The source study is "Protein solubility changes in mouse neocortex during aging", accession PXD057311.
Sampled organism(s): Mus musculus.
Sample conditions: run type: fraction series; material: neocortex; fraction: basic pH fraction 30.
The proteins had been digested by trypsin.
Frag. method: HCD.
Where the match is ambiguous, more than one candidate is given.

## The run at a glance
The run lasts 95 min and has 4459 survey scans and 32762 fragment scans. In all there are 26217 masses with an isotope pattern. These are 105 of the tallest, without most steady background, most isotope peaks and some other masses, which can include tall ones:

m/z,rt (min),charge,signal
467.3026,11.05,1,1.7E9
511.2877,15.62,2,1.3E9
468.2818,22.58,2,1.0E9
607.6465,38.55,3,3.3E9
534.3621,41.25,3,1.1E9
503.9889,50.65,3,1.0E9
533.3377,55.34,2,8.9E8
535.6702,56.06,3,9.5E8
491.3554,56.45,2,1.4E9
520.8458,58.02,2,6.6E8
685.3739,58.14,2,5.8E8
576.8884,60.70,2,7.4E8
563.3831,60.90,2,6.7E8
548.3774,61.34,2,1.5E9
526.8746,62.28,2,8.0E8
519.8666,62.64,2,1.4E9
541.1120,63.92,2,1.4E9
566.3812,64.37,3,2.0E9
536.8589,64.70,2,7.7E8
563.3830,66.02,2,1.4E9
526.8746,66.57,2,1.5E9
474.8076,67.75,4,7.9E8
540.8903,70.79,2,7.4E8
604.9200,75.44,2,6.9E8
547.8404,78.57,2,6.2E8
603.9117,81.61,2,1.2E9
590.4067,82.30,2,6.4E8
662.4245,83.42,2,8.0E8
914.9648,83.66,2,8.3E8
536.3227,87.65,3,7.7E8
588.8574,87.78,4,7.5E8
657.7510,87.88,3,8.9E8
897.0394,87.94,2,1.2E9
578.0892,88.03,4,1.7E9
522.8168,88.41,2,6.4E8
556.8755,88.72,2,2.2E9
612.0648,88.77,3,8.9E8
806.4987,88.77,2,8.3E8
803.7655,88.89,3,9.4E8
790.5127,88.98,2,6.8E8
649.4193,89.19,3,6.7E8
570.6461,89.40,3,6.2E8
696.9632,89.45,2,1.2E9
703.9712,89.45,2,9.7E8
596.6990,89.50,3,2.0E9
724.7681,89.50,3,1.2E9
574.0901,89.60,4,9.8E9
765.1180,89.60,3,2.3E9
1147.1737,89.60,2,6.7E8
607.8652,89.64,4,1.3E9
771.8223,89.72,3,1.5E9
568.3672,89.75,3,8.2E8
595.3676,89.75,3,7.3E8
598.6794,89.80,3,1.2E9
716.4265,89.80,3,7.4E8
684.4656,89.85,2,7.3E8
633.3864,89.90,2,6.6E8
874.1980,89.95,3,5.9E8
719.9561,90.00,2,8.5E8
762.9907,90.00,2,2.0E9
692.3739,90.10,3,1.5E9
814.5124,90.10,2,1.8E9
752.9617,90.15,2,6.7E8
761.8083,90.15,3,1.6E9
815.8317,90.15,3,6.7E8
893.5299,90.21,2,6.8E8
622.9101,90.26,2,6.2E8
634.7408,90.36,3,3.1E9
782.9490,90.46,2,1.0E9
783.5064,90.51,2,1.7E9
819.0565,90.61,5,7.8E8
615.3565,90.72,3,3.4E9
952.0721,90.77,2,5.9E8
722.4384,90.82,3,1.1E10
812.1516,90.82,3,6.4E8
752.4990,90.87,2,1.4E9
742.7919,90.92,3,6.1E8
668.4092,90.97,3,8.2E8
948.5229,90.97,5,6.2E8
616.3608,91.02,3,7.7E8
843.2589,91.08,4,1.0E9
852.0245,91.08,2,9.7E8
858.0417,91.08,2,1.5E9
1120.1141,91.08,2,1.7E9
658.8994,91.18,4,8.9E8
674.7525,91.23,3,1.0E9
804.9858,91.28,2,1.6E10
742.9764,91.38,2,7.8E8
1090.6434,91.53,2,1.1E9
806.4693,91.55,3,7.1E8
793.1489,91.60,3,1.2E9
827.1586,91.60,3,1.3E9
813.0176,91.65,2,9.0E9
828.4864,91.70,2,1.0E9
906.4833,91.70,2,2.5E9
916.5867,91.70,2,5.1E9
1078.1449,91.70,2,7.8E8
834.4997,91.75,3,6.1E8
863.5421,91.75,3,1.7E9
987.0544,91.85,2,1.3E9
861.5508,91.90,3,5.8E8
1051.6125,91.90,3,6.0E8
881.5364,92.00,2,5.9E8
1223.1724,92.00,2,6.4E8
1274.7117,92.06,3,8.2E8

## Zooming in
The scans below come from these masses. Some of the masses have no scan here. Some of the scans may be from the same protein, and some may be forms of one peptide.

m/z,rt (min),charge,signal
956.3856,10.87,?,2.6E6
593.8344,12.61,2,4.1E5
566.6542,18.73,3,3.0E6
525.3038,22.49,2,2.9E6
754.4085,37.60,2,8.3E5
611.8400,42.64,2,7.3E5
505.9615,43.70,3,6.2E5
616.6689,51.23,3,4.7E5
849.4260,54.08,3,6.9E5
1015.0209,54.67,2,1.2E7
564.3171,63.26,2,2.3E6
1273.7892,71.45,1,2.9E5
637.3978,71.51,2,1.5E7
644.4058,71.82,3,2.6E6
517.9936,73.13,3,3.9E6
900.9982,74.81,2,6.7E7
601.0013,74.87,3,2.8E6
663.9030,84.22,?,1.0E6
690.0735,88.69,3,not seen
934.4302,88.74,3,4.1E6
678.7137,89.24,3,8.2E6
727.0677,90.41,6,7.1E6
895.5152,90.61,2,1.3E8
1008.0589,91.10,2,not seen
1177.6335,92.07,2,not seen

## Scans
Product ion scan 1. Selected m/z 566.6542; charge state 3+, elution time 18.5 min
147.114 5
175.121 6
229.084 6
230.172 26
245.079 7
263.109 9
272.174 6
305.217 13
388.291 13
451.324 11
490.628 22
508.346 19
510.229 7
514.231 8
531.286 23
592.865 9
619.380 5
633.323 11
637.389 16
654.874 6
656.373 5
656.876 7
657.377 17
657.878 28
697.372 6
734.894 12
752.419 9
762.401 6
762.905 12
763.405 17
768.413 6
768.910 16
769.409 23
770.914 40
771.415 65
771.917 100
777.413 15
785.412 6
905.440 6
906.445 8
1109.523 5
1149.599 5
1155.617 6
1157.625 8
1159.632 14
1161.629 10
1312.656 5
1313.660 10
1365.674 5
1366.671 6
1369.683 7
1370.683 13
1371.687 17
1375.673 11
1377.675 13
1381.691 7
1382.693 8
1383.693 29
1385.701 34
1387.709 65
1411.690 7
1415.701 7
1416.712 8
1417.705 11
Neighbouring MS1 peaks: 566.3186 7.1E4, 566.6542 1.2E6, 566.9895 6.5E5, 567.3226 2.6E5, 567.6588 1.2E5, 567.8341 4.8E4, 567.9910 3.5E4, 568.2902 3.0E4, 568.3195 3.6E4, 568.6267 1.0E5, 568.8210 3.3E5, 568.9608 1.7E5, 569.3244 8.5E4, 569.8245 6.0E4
Call: [+42.0106]-ADERK[+304.2071]DEGK[+304.2071]
Confidence: strong
Close rivals: nothing close
Ions assigned: 229.08: b2, 305.22: whole tag, 451.32: y1, 490.63: y7+++, 508.35: y2, 514.23: b4, 531.29: b6++, 592.87: y5++, 619.38: y3-H2O, 637.39: y3, 752.42: y4

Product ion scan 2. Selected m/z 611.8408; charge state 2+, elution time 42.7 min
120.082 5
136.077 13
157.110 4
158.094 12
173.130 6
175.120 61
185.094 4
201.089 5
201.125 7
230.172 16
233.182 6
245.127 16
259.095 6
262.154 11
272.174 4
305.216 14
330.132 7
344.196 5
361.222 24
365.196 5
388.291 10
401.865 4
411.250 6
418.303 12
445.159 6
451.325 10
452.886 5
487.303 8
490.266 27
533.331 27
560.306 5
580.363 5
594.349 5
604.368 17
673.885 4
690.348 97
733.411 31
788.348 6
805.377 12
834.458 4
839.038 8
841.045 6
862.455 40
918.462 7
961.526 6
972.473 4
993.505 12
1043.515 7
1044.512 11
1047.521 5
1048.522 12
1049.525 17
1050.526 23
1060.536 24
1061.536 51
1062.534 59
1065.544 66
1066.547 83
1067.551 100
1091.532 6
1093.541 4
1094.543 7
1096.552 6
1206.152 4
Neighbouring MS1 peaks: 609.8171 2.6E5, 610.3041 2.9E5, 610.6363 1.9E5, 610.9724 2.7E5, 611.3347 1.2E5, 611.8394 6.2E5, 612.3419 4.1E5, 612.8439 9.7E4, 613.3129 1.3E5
Call: [+304.2071]-LDAEEVSR
Confidence: very strong
Close rivals: nothing close
Ions assigned: 157.11: y1-H2O, 158.09: y1-NH3, 175.12: y1, 245.13: y2-NH3, 262.15: y2, 305.22: whole tag, 330.13: int. AEE, 344.20: y3-NH3, 361.22: y3, 418.30: b1, 445.16: int. DAEE, 490.27: y4, 533.33: b2, 604.37: b3, 690.35: y6, 733.41: b4, 788.35: y7-NH3, 805.38: y7, 834.46: a5, 862.46: b5, 961.53: b6

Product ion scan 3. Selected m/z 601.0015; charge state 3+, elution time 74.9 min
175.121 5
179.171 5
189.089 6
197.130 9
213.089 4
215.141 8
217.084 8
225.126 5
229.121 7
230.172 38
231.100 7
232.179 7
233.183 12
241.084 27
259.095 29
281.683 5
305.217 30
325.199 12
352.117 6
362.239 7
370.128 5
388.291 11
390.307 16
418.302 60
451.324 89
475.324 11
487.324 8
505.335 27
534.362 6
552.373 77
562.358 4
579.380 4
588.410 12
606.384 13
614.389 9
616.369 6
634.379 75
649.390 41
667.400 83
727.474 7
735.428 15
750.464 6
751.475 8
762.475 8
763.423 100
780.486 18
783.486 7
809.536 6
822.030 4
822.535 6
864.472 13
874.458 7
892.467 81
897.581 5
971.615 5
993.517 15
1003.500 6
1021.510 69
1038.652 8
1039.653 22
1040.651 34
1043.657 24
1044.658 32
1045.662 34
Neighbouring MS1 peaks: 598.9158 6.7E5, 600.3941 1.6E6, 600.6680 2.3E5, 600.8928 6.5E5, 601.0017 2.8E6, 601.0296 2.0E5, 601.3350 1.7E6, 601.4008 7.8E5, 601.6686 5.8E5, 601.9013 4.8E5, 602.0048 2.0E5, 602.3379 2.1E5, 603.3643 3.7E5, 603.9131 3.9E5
Call: [+304.2071]-ISEEEELDTK[+304.2071]
Confidence: very strong
Close rivals: nothing close
Ions assigned: 189.09: int. SE-CO, 217.08: int. SE, 229.12: int. LD, 231.10: int. EE-CO, 241.08: int. EE-H2O, 259.10: int. EE, 305.22: whole tag, 325.20: y3-H2O++, 390.31: a1, 418.30: b1, 451.32: y1, 487.32: b2-H2O, 505.34: b2, 534.36: y2-H2O, 552.37: y2, 606.38: a3, 616.37: b3-H2O, 634.38: b3, 649.39: y3-H2O, 667.40: y3, 735.43: a4, 762.48: y4-H2O, 763.42: b4, 780.49: y4, 864.47: a5, 874.46: b5-H2O, 892.47: b5, 993.52: a6, 1003.50: b6-H2O, 1021.51: b6

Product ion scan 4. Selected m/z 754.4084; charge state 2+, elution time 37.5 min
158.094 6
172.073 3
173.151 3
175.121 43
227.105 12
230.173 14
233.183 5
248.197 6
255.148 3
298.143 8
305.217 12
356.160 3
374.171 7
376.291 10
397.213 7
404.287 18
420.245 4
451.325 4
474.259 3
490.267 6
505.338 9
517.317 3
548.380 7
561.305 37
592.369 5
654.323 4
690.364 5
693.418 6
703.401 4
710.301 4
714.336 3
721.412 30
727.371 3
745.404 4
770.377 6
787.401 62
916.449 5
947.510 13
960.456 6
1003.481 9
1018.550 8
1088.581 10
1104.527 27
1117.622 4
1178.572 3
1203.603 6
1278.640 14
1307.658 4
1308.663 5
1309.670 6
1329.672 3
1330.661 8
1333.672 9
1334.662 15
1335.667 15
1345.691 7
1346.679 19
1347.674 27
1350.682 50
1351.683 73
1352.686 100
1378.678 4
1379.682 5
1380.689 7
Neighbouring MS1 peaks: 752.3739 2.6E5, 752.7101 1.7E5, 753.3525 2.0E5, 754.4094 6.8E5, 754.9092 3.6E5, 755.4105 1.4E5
Call: [+304.2071]-VTSEPEAVSER
Confidence: very strong
Close rivals: nothing close
Ions assigned: 158.09: y1-NH3, 175.12: y1, 298.14: int. PEA, 305.22: whole tag, 374.17: y3-NH3, 376.29: a1, 397.21: int. PEAV, 404.29: b1, 490.27: y4, 505.34: b2, 561.31: y5, 592.37: b3, 693.42: a4, 703.40: b4-H2O, 721.41: b4, 745.40: precursor-H2O++, 770.38: y7-NH3, 787.40: y7, 916.45: y8, 947.51: b6, 1003.48: y9, 1018.55: b7, 1104.53: y10, 1117.62: b8

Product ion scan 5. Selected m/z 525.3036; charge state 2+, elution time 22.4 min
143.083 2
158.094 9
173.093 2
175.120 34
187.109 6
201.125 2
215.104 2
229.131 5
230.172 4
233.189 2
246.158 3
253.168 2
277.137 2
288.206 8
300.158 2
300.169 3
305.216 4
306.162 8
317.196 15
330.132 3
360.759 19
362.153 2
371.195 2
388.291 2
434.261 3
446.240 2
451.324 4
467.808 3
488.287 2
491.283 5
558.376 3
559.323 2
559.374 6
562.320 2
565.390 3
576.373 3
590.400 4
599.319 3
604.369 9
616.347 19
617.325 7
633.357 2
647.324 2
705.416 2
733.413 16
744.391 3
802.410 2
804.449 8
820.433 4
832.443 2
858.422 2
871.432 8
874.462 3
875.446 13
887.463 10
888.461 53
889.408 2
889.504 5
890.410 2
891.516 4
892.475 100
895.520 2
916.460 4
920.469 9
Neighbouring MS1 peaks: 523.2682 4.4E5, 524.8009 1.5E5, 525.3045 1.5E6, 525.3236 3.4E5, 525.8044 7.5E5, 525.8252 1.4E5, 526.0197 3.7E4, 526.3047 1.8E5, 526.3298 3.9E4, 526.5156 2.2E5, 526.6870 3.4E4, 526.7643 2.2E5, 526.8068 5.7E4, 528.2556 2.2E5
Call: [+304.2071]-EGLEAAR
Confidence: very strong
Close rivals: nothing close
Ions assigned: 158.09: y1-NH3, 175.12: y1, 229.13: y2-NH3, 246.16: y2, 300.16: int. GLE, 300.17: y3-NH3, 305.22: whole tag, 317.20: y3, 371.20: int. GLEA, 434.26: b1, 446.24: y4, 491.28: b2, 559.32: y5, 576.37: a3, 599.32: y6-NH3, 604.37: b3, 616.35: y6, 705.42: a4, 733.41: b4, 804.45: b5

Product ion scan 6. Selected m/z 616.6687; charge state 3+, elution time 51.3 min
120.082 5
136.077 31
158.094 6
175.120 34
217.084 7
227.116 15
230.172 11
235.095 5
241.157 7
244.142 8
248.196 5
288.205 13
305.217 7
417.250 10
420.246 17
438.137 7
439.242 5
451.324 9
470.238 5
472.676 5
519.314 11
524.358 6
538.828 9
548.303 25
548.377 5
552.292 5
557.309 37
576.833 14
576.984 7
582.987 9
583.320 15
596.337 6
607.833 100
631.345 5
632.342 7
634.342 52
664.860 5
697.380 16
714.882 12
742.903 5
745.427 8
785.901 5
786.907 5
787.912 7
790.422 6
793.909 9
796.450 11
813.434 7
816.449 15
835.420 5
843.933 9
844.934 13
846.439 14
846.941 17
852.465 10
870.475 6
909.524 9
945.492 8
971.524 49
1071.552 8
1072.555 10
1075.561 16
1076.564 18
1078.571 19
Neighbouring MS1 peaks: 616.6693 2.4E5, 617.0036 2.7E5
Call: [+304.2071]-DVDSRPEIQRLDT
Confidence: very strong
Close rivals: nothing close
Ions assigned: 217.08: y2-H2O, 235.10: y2, 305.22: whole tag, 420.25: b1, 439.24: b5++, 470.24: int. SRPE, 519.31: b2, 552.29: b7++, 607.83: y10++, 632.34: y5, 634.34: b3, 714.88: y12++, 745.43: y6, 971.52: y8

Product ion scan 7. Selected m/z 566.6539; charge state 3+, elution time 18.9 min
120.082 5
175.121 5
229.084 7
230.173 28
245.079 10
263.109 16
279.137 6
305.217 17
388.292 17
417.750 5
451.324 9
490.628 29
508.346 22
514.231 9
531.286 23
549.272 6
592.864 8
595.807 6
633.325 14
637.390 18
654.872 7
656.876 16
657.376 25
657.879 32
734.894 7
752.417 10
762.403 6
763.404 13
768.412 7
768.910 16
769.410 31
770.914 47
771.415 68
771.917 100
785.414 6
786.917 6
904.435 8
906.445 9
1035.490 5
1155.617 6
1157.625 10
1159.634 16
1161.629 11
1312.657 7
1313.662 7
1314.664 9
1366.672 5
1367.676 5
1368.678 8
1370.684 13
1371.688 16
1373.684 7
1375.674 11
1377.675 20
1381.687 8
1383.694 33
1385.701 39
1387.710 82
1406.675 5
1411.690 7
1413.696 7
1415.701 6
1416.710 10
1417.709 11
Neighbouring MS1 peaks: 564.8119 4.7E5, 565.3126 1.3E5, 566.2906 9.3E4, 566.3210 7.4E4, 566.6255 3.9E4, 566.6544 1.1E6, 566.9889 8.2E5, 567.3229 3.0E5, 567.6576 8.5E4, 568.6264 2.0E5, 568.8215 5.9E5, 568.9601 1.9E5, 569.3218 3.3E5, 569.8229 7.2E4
Same precursor as scan 1 and at about the same time. Recurring here: that scan's b4, b6++, y1, y2, y3, y4, y5++ and y7+++.
Call: [+42.0106]-ADERK[+304.2071]DEGK[+304.2071]
Confidence: strong
Close rivals: nothing close
Ions assigned: 229.08: b2, 305.22: whole tag, 451.32: y1, 490.63: y7+++, 508.35: y2, 514.23: b4, 531.29: b6++, 592.86: y5++, 595.81: b7++, 637.39: y3, 752.42: y4

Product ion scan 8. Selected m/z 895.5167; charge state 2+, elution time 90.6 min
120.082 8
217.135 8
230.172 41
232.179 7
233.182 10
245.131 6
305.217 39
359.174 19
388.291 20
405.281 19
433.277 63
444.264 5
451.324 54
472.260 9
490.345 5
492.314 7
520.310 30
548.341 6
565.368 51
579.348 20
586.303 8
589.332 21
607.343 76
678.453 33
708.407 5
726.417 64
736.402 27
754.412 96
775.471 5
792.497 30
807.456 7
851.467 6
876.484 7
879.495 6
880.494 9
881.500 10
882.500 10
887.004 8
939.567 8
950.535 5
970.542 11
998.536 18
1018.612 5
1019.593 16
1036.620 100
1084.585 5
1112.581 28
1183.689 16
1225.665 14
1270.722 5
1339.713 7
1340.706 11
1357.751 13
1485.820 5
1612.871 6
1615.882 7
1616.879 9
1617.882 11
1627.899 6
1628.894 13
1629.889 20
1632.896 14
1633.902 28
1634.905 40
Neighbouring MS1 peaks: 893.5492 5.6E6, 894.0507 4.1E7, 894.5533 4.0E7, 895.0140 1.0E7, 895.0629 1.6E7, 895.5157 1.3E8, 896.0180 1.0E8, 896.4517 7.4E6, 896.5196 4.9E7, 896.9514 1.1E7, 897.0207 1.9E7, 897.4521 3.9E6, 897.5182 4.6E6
Call: [+304.2071]-QSSFPFNLNK[+304.2071]
Confidence: very strong
Close rivals: nothing close
Ions assigned: 120.08: immonium F, 217.14: int. FP-CO, 245.13: int. FP, 305.22: whole tag, 359.17: int. PFN, 405.28: a1, 433.28: b1, 451.32: y1, 472.26: int. PFNL, 492.31: a2, 520.31: b2, 548.34: y2-NH3, 565.37: y2, 579.35: a3, 586.30: int. PFNLN, 589.33: b3-H2O, 607.34: b3, 678.45: y3, 726.42: a4, 736.40: b4-H2O, 754.41: b4, 775.47: y4-NH3, 792.50: y4, 851.47: b5, 887.00: precursor-NH3++, 939.57: y5, 970.54: a6, 998.54: b6, 1019.59: y6-NH3, 1036.62: y6, 1084.59: a7, 1112.58: b7, 1183.69: y7, 1225.67: b8, 1270.72: y8, 1339.71: b9, 1357.75: y9

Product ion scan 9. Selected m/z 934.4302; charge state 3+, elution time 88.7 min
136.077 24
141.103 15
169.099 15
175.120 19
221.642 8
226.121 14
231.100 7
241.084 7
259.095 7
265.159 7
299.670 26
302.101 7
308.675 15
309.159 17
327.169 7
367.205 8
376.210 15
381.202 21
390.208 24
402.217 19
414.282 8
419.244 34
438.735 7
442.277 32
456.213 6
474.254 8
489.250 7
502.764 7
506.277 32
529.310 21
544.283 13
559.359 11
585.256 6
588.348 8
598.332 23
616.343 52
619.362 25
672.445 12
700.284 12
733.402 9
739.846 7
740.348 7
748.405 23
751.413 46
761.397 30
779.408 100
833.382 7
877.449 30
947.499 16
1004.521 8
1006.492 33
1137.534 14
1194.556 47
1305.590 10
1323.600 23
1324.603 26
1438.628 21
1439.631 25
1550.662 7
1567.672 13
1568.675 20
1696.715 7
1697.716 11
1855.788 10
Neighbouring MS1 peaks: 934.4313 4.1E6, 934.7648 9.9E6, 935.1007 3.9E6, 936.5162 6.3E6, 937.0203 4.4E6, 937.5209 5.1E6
Call: [+304.2071]-HSSYPAGTEEDEGMEEELSPFR
Confidence: very strong
Close rivals: nothing close
Ions assigned: 136.08: immonium Y, 141.10: int. PA-CO, 169.10: int. PA, 175.12: y1, 221.64: b1++, 226.12: int. PAG, 231.10: int. TE, 241.08: int. EE-H2O, 259.10: int. EE, 265.16: b2++, 299.67: b3-H2O++, 302.10: int. DEG, 308.68: b3++, 327.17: int. PAGT, 381.20: b4-H2O++, 390.21: b4++, 402.22: y3-NH3, 414.28: a1, 419.24: y3, 438.74: b5++, 442.28: b1, 456.21: int. PAGTE, 474.25: b6++, 489.25: y4-NH3, 502.76: b7++, 506.28: y4, 529.31: b2, 544.28: b8-H2O++, 585.26: int. PAGTEE, 588.35: a3, 598.33: b3-H2O, 616.34: b3, 619.36: y5, 739.85: b11++, 740.35: b11++ iso1, 748.41: y6, 751.41: a4, 761.40: b4-H2O, 779.41: b4, 877.45: y7, 947.50: b6, 1004.52: b7, 1006.49: y8, 1137.53: y9, 1194.56: y10, 1305.59: y11-H2O, 1323.60: y11, 1324.60: y11 iso1, 1438.63: y12, 1439.63: y12 iso1, 1567.67: y13, 1568.68: y13 iso1, 1696.72: y14, 1697.72: y14 iso1

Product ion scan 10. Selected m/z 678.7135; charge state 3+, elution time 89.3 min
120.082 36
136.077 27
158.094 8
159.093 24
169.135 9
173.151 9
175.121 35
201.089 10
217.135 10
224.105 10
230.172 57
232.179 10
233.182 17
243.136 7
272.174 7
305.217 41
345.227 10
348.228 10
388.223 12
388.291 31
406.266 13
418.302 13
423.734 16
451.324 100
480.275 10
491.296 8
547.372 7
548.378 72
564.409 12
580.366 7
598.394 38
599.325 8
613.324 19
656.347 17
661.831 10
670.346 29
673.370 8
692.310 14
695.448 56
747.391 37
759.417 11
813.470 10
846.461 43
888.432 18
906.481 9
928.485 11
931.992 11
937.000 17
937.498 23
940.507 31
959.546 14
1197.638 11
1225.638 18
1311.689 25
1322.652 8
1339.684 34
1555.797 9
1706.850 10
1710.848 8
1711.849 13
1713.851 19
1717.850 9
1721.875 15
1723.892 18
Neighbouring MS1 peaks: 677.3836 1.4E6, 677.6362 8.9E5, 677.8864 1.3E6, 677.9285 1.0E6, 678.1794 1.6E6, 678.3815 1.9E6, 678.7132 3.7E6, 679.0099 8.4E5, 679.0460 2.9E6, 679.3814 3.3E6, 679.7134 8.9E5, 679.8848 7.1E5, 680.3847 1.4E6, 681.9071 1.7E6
Call: [+304.2071]-WREFSTNNPFK[+304.2071]
Confidence: very strong
Close rivals: nothing close
Ions assigned: 120.08: immonium F, 159.09: immonium W, 305.22: whole tag, 348.23: y3++, 451.32: y1, 491.30: b1, 598.39: y2, 613.32: b7++, 661.83: b8-NH3++, 670.35: b8++, 695.45: y3, 759.42: b3-NH3, 906.48: b4-NH3, 1197.64: a7, 1225.64: b7, 1311.69: a8, 1322.65: b8-NH3, 1339.68: b8

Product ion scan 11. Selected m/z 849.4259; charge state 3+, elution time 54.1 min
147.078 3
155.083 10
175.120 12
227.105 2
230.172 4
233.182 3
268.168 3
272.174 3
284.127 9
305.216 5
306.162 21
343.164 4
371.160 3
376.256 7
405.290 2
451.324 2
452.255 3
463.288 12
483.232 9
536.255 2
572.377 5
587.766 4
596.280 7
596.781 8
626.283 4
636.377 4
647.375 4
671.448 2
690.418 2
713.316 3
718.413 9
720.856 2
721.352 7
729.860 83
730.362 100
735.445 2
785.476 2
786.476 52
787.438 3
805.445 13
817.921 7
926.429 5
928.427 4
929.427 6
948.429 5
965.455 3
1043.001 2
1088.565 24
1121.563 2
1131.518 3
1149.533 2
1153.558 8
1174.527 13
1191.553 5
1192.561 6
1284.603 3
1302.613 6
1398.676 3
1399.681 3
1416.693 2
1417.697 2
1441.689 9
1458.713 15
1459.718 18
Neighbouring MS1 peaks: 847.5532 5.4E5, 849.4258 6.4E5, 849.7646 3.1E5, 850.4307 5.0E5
Call: [+304.2071]-ASPSASPADPGLPEGSERTEMR
Confidence: very strong
Close rivals: nothing close
Ions assigned: 155.08: int. PG, 175.12: y1, 227.11: int. PE, 268.17: int. PGL, 284.13: int. PAD, 305.22: whole tag, 306.16: y2, 343.16: int. SPSA, 371.16: int. SPAD, 376.26: b1, 463.29: b2, 483.23: y8++, 536.26: y4, 587.77: y10-NH3++, 596.28: y10++, 596.78: y10++ iso1, 647.38: b4, 690.42: a5, 718.41: b5, 720.86: y13-H2O++, 721.35: y13-NH3++, 729.86: y13++, 730.36: y13++ iso1, 787.44: b6-H2O, 805.45: b6, 948.43: y8-NH3, 965.46: y8, 1088.57: b9, 1174.53: y10-NH3, 1191.55: y10, 1192.56: y10 iso1, 1441.69: y13-NH3, 1458.71: y13, 1459.72: y13 iso1

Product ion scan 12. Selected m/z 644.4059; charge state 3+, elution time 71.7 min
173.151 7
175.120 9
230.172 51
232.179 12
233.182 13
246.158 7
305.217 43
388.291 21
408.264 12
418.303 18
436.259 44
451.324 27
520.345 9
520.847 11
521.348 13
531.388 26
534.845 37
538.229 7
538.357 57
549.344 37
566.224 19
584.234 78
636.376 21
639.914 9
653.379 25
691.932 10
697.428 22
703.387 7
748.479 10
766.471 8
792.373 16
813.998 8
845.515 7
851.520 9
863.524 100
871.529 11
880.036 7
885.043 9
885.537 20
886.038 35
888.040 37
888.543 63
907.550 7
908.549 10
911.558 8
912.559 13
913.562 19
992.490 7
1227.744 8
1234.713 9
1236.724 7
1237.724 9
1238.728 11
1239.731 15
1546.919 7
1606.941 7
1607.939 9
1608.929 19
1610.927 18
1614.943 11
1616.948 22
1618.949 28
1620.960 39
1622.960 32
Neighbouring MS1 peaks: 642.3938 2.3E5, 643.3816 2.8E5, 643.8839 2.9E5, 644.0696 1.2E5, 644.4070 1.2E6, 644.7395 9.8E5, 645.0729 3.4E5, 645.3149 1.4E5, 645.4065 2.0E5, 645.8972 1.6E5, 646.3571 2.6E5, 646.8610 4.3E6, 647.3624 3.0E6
Call: [+304.2071]-MISK[+304.2071]PIDSK[+304.2071]
Confidence: very strong
Close rivals: nothing close
Ions assigned: 305.22: whole tag, 408.26: a1, 436.26: b1, 451.32: y1, 520.35: y2-H2O, 521.35: a2, 534.85: b4++, 538.36: y2, 549.34: b2, 636.38: b3, 639.91: b6++, 653.38: y3, 691.93: y7++, 697.43: b7++, 748.48: y8++, 766.47: y4, 845.52: y5-H2O, 863.52: y5

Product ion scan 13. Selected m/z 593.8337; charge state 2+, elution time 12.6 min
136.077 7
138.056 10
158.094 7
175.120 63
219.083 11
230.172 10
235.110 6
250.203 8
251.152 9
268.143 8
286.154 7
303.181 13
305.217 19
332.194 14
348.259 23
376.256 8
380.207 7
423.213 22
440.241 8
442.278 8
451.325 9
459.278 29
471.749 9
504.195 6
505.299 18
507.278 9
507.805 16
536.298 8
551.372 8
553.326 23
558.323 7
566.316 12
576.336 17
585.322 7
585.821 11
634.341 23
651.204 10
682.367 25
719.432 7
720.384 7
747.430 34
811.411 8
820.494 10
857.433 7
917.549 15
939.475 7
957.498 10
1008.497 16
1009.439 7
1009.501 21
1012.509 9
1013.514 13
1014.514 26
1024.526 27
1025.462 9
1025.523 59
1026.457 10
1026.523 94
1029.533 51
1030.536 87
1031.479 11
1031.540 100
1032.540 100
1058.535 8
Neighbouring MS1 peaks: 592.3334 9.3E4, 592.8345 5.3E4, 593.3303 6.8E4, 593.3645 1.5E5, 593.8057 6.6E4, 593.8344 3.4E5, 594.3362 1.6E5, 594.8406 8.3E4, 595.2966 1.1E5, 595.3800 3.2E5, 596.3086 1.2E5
Call: [+304.2071]-AEELHQR
Confidence: very strong
Close rivals: nothing close
Ions assigned: 158.09: y1-NH3, 175.12: y1, 286.15: y2-NH3, 303.18: y2, 305.22: whole tag, 348.26: a1, 376.26: b1, 423.21: y3-NH3, 440.24: y3, 505.30: b2, 536.30: y4-NH3, 553.33: y4, 585.32: precursor-NH3++, 634.34: b3, 682.37: y5, 719.43: a4, 747.43: b4, 811.41: y6

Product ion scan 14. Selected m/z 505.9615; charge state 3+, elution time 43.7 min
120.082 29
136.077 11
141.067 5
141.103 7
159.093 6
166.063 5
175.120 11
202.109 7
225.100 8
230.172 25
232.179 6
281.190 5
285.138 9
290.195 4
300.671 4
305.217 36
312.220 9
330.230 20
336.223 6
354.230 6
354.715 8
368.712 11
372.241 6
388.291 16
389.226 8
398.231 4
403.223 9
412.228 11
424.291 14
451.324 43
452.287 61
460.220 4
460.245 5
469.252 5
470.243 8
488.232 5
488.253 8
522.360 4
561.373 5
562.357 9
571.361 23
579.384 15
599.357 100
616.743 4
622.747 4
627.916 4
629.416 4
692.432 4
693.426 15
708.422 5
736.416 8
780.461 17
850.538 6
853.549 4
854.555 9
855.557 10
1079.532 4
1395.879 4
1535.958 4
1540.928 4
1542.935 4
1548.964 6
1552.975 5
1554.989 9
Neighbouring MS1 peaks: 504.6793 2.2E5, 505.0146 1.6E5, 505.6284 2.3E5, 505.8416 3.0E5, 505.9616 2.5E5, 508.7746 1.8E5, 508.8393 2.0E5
Call: [+304.2071]-FFHSNQK[+304.2071]
Confidence: very strong
Close rivals: nothing close
Ions assigned: 120.08: immonium F, 225.10: int. HS, 285.14: int. FH, 290.20: y2++, 305.22: whole tag, 368.71: b3++, 403.22: b4-H2O++, 412.23: b4++, 424.29: a1, 451.32: y1, 452.29: b1, 460.25: b5-H2O++, 469.25: b5++, 561.37: y2-H2O, 562.36: y2-NH3, 571.36: a2, 579.38: y2, 599.36: b2, 693.43: y3, 708.42: a3, 736.42: b3, 780.46: y4

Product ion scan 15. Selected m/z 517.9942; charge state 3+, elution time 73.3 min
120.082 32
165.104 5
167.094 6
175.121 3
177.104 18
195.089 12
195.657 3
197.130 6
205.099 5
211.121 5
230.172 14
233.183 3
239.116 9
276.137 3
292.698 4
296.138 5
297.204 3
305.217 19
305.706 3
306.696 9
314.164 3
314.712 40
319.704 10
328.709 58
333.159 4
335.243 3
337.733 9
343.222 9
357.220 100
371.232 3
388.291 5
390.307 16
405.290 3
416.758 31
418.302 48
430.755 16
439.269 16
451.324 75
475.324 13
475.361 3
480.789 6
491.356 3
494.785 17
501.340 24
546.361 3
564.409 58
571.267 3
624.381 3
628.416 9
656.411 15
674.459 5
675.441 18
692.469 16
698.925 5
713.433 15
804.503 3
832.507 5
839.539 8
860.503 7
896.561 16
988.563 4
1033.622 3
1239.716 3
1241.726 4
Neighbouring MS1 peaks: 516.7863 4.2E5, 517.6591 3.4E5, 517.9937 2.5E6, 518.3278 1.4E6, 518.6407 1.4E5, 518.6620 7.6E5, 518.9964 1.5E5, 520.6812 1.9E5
Call: [+304.2071]-ITHGFQLK[+304.2071]
Confidence: very strong
Close rivals: nothing close
Ions assigned: 120.08: immonium F, 167.09: int. HG-CO, 177.10: int. GF-CO, 195.09: int. HG, 205.10: int. GF, 211.12: int. TH-CO, 239.12: int. TH, 276.14: int. FQ, 296.14: int. THG, 305.22: whole tag, 319.70: b3-H2O++, 328.71: b3++, 333.16: int. GFQ, 357.22: b4++, 390.31: a1, 418.30: b1, 430.76: b5++, 451.32: y1, 491.36: a2, 494.79: b6++, 501.34: b2-H2O, 564.41: y2, 628.42: a3, 656.41: b3, 674.46: y3-H2O, 675.44: y3-NH3, 692.47: y3, 713.43: b4, 832.51: a5, 839.54: y4, 860.50: b5, 896.56: y5, 988.56: b6, 1033.62: y6

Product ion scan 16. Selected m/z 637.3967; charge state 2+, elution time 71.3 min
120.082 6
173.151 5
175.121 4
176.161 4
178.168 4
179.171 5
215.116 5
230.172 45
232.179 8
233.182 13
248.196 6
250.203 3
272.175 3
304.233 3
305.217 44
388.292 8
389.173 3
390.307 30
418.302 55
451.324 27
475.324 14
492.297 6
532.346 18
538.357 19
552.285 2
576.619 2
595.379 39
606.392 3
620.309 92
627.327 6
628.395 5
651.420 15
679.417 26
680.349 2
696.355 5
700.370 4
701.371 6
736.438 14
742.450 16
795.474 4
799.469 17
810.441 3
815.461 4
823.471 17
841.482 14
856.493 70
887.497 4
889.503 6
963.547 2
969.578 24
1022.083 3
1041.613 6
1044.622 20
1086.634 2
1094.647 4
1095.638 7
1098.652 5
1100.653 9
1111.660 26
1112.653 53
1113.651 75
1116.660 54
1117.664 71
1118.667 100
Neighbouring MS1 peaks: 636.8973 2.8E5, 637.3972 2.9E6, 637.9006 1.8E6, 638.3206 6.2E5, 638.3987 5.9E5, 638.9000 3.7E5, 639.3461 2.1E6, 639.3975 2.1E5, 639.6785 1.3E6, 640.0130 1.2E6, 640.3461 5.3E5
Call: [+304.2071]-LGGFGSK[+304.2071]
Confidence: very strong
Close rivals: nothing close
Ions assigned: 120.08: immonium F, 305.22: whole tag, 390.31: a1, 418.30: b1, 451.32: y1, 475.32: b2, 532.35: b3, 538.36: y2, 595.38: y3, 628.40: precursor-H2O++, 651.42: a4, 679.42: b4, 736.44: b5, 742.45: y4, 795.47: a6, 799.47: y5, 823.47: b6, 856.49: y6

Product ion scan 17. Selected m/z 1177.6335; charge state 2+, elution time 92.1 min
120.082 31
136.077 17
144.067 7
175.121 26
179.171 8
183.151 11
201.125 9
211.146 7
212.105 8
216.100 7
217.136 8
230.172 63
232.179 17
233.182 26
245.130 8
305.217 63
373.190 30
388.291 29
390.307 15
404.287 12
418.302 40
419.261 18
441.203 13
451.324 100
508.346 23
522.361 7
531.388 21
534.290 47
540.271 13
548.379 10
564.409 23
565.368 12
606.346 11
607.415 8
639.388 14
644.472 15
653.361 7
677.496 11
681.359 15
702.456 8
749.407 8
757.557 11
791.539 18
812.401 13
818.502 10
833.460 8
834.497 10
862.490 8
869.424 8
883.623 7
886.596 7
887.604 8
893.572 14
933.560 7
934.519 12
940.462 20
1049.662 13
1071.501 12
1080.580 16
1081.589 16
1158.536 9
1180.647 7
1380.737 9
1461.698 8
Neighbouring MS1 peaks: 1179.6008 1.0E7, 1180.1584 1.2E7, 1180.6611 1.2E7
Call: [+304.2071]-NDFMGAMSFGVSELLK[+304.2071]
Confidence: very strong
Close rivals: nothing close
Ions assigned: 120.08: immonium F, 305.22: whole tag, 419.26: b1, 451.32: y1, 534.29: b2, 564.41: y2, 653.36: a3, 677.50: y3, 681.36: b3, 812.40: b4, 869.42: b5, 893.57: y5, 940.46: b6, 1049.66: y7, 1071.50: b7, 1158.54: b8, 1461.70: b11

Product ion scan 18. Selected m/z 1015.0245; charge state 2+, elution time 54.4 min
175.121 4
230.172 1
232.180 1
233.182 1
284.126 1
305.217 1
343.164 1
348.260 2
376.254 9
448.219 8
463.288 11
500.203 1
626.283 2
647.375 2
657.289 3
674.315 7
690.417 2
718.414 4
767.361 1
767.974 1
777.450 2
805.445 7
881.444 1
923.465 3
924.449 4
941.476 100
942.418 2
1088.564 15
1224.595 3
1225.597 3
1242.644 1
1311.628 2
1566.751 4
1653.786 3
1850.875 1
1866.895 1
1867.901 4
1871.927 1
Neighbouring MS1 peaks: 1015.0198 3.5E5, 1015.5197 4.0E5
Against scan 11, the neutral mass is about 517.22 Da lighter. Recurring here: that scan's b1, b2, b4, b5, b6, b9 and y1. Moved by the same mass: scan 11's y10 to 674.32 (y6 here), y13 to 941.48 (y9 here).
Call: [+304.2071]-ASPSASPADPGLPEGSER
Confidence: very strong
Close rivals: nothing close
Ions assigned: 175.12: y1, 284.13: int. PAD, 305.22: whole tag, 343.16: int. SPSA, 348.26: a1, 376.25: b1, 448.22: y4, 463.29: b2, 500.20: int. PEGSE, 647.38: b4, 657.29: y6-NH3, 674.32: y6, 690.42: a5, 718.41: b5, 777.45: a6, 805.45: b6, 923.47: y9-H2O, 924.45: y9-NH3, 941.48: y9, 1088.56: b9, 1224.60: y12, 1225.60: y12 iso1, 1242.64: b11, 1311.63: y13, 1566.75: y16, 1653.79: y17

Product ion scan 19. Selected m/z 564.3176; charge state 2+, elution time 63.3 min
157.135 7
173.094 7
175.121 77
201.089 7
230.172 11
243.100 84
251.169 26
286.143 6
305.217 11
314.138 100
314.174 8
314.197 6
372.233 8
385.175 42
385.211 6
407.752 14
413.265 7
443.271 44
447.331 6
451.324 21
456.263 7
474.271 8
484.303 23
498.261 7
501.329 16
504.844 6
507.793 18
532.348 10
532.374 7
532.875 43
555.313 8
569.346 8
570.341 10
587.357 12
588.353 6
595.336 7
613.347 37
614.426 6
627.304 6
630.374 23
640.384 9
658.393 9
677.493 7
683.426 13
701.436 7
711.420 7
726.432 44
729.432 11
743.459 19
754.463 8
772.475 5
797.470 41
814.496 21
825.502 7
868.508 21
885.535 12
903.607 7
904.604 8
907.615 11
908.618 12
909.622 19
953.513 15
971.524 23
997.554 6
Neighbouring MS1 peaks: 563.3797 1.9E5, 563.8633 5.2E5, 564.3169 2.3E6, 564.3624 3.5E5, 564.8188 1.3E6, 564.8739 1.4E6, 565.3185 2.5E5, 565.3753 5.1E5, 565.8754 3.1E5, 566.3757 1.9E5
Call: [+42.0106]-AEAALEAVRR
Confidence: very strong
Close rivals: nothing close
Ions assigned: 173.09: int. EA-CO, 175.12: y1, 201.09: int. EA, 243.10: b2, 286.14: a3, 314.14: b3, 314.17: int. ALE, 314.20: y2-NH3, 372.23: y6++, 385.18: b4, 385.21: int. EAAL, 407.75: y7++, 413.27: y3-NH3, 443.27: y8++, 456.26: int. EAVR, 484.30: y4-NH3, 498.26: b5, 501.33: y4, 507.79: y9++, 555.31: precursor-H2O++, 613.35: y5-NH3, 627.30: b6, 630.37: y5, 726.43: y6-NH3, 743.46: y6, 797.47: y7-NH3, 814.50: y7, 868.51: y8-NH3, 885.54: y8, 953.51: b9, 997.55: y9-NH3

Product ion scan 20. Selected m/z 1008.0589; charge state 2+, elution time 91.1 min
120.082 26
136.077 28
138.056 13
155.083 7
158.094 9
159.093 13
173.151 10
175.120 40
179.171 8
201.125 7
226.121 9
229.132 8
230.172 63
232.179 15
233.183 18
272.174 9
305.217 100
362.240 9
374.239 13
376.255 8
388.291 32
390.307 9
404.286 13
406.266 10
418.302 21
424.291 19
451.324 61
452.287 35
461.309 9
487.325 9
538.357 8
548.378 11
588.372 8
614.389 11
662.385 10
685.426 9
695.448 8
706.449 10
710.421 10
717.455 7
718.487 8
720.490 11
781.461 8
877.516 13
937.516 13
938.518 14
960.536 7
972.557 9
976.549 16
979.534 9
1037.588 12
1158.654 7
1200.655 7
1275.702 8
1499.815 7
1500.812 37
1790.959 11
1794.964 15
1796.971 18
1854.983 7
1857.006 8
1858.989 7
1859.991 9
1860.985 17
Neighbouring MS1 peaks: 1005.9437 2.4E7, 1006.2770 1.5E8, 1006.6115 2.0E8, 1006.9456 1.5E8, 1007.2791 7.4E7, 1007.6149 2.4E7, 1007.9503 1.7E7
Call: [+304.2071]-GVNSFQVYMAYK[+304.2071]
Confidence: very strong
Close rivals: nothing close
Ions assigned: 120.08: immonium F, 136.08: immonium Y, 305.22: whole tag, 362.24: b1, 451.32: y1, 461.31: b2, 614.39: y2, 662.39: b4, 685.43: y3, 937.52: b6, 938.52: b6 iso1, 979.53: y5

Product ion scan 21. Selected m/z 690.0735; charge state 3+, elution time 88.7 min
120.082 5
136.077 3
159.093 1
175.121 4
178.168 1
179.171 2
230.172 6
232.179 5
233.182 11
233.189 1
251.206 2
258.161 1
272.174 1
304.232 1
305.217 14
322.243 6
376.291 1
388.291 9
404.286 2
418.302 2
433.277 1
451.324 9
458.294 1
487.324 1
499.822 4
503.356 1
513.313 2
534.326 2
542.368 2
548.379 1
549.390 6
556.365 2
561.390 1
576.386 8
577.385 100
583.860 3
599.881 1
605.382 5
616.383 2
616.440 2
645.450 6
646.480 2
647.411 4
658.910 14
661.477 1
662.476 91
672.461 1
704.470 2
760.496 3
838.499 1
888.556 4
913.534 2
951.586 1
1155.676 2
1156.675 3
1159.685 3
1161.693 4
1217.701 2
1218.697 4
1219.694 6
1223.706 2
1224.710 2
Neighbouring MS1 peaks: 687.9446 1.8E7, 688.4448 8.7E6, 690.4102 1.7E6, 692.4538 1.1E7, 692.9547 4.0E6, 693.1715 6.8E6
Call: [+304.2071]-QTLIQHFQAM[+15.9949]VK[+304.2071]
Confidence: strong
Close rivals: nothing close
Ions assigned: 120.08: immonium F, 305.22: whole tag, 433.28: b1, 451.32: y1, 513.31: b6++, 534.33: b2, 647.41: b3, 704.47: y4-CH4SO, 760.50: b4, 888.56: b5

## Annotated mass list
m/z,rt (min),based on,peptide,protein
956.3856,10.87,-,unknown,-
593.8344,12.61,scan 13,[+304.2071]-AEELHQR,Tbcc
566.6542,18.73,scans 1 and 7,[+42.0106]-ADERK[+304.2071]DEGK[+304.2071],Map2
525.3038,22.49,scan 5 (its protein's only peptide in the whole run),[+304.2071]-EGLEAAR,Tcf15 (or a close relative) (rests on one peptide)
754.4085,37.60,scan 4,[+304.2071]-VTSEPEAVSER,Map2
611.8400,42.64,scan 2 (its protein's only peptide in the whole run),[+304.2071]-LDAEEVSR,Fdxr (rests on one peptide)
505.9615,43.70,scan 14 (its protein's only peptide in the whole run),[+304.2071]-FFHSNQK[+304.2071],Naa25 (rests on one peptide)
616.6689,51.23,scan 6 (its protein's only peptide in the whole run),[+304.2071]-DVDSRPEIQRLDT,Cmtm4 (rests on one peptide)
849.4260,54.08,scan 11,[+304.2071]-ASPSASPADPGLPEGSERTEMR,Rgs20
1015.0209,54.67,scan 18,[+304.2071]-ASPSASPADPGLPEGSER,Rgs20
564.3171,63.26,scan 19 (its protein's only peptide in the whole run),[+42.0106]-AEAALEAVRR,Jmjd7 (rests on one peptide)
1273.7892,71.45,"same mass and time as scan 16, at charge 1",[+304.2071]-LGGFGSK[+304.2071],Chd4
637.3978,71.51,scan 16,[+304.2071]-LGGFGSK[+304.2071],Chd4
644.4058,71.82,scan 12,[+304.2071]-MISK[+304.2071]PIDSK[+304.2071],Smchd1
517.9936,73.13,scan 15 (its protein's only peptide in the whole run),[+304.2071]-ITHGFQLK[+304.2071],Cnot6l (rests on one peptide)
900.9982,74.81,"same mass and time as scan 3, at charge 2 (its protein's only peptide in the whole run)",[+304.2071]-ISEEEELDTK[+304.2071],Pea15 (rests on one peptide)
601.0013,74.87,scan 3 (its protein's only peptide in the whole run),[+304.2071]-ISEEEELDTK[+304.2071],Pea15 (rests on one peptide)
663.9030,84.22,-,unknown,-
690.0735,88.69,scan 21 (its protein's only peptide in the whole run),[+304.2071]-QTLIQHFQAM[+15.9949]VK[+304.2071],Aplp2 (rests on one peptide)
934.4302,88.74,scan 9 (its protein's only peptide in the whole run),[+304.2071]-HSSYPAGTEEDEGMEEELSPFR,Bad (rests on one peptide)
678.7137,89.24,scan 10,[+304.2071]-WREFSTNNPFK[+304.2071],Chd4
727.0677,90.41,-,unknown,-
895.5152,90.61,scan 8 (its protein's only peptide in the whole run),[+304.2071]-QSSFPFNLNK[+304.2071],Ppp2r5d (rests on one peptide)
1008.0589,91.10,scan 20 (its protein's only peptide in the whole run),[+304.2071]-GVNSFQVYMAYK[+304.2071],Crmp1 (rests on one peptide)
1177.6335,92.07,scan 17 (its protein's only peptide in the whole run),[+304.2071]-NDFMGAMSFGVSELLK[+304.2071],Prkcg (rests on one peptide)

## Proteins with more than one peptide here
- Scans 1, 4 and 7: 2 peptides of Microtubule-associated protein 2 (Map2, P20357). These scans cover residues 2-10 and 518-528 of its 1828 residues.
- Scans 10 and 16: 2 peptides of Chromodomain-helicase-DNA-binding protein 4 (Chd4, Q6PDQ2). These scans cover residues 202-212 and 291-297 of its 1915 residues.
- Scans 11 and 18: 2 peptides of Regulator of G-protein signaling 20 (Rgs20, Q9QZB1). These scans cover residues 12-33 of its 239 residues.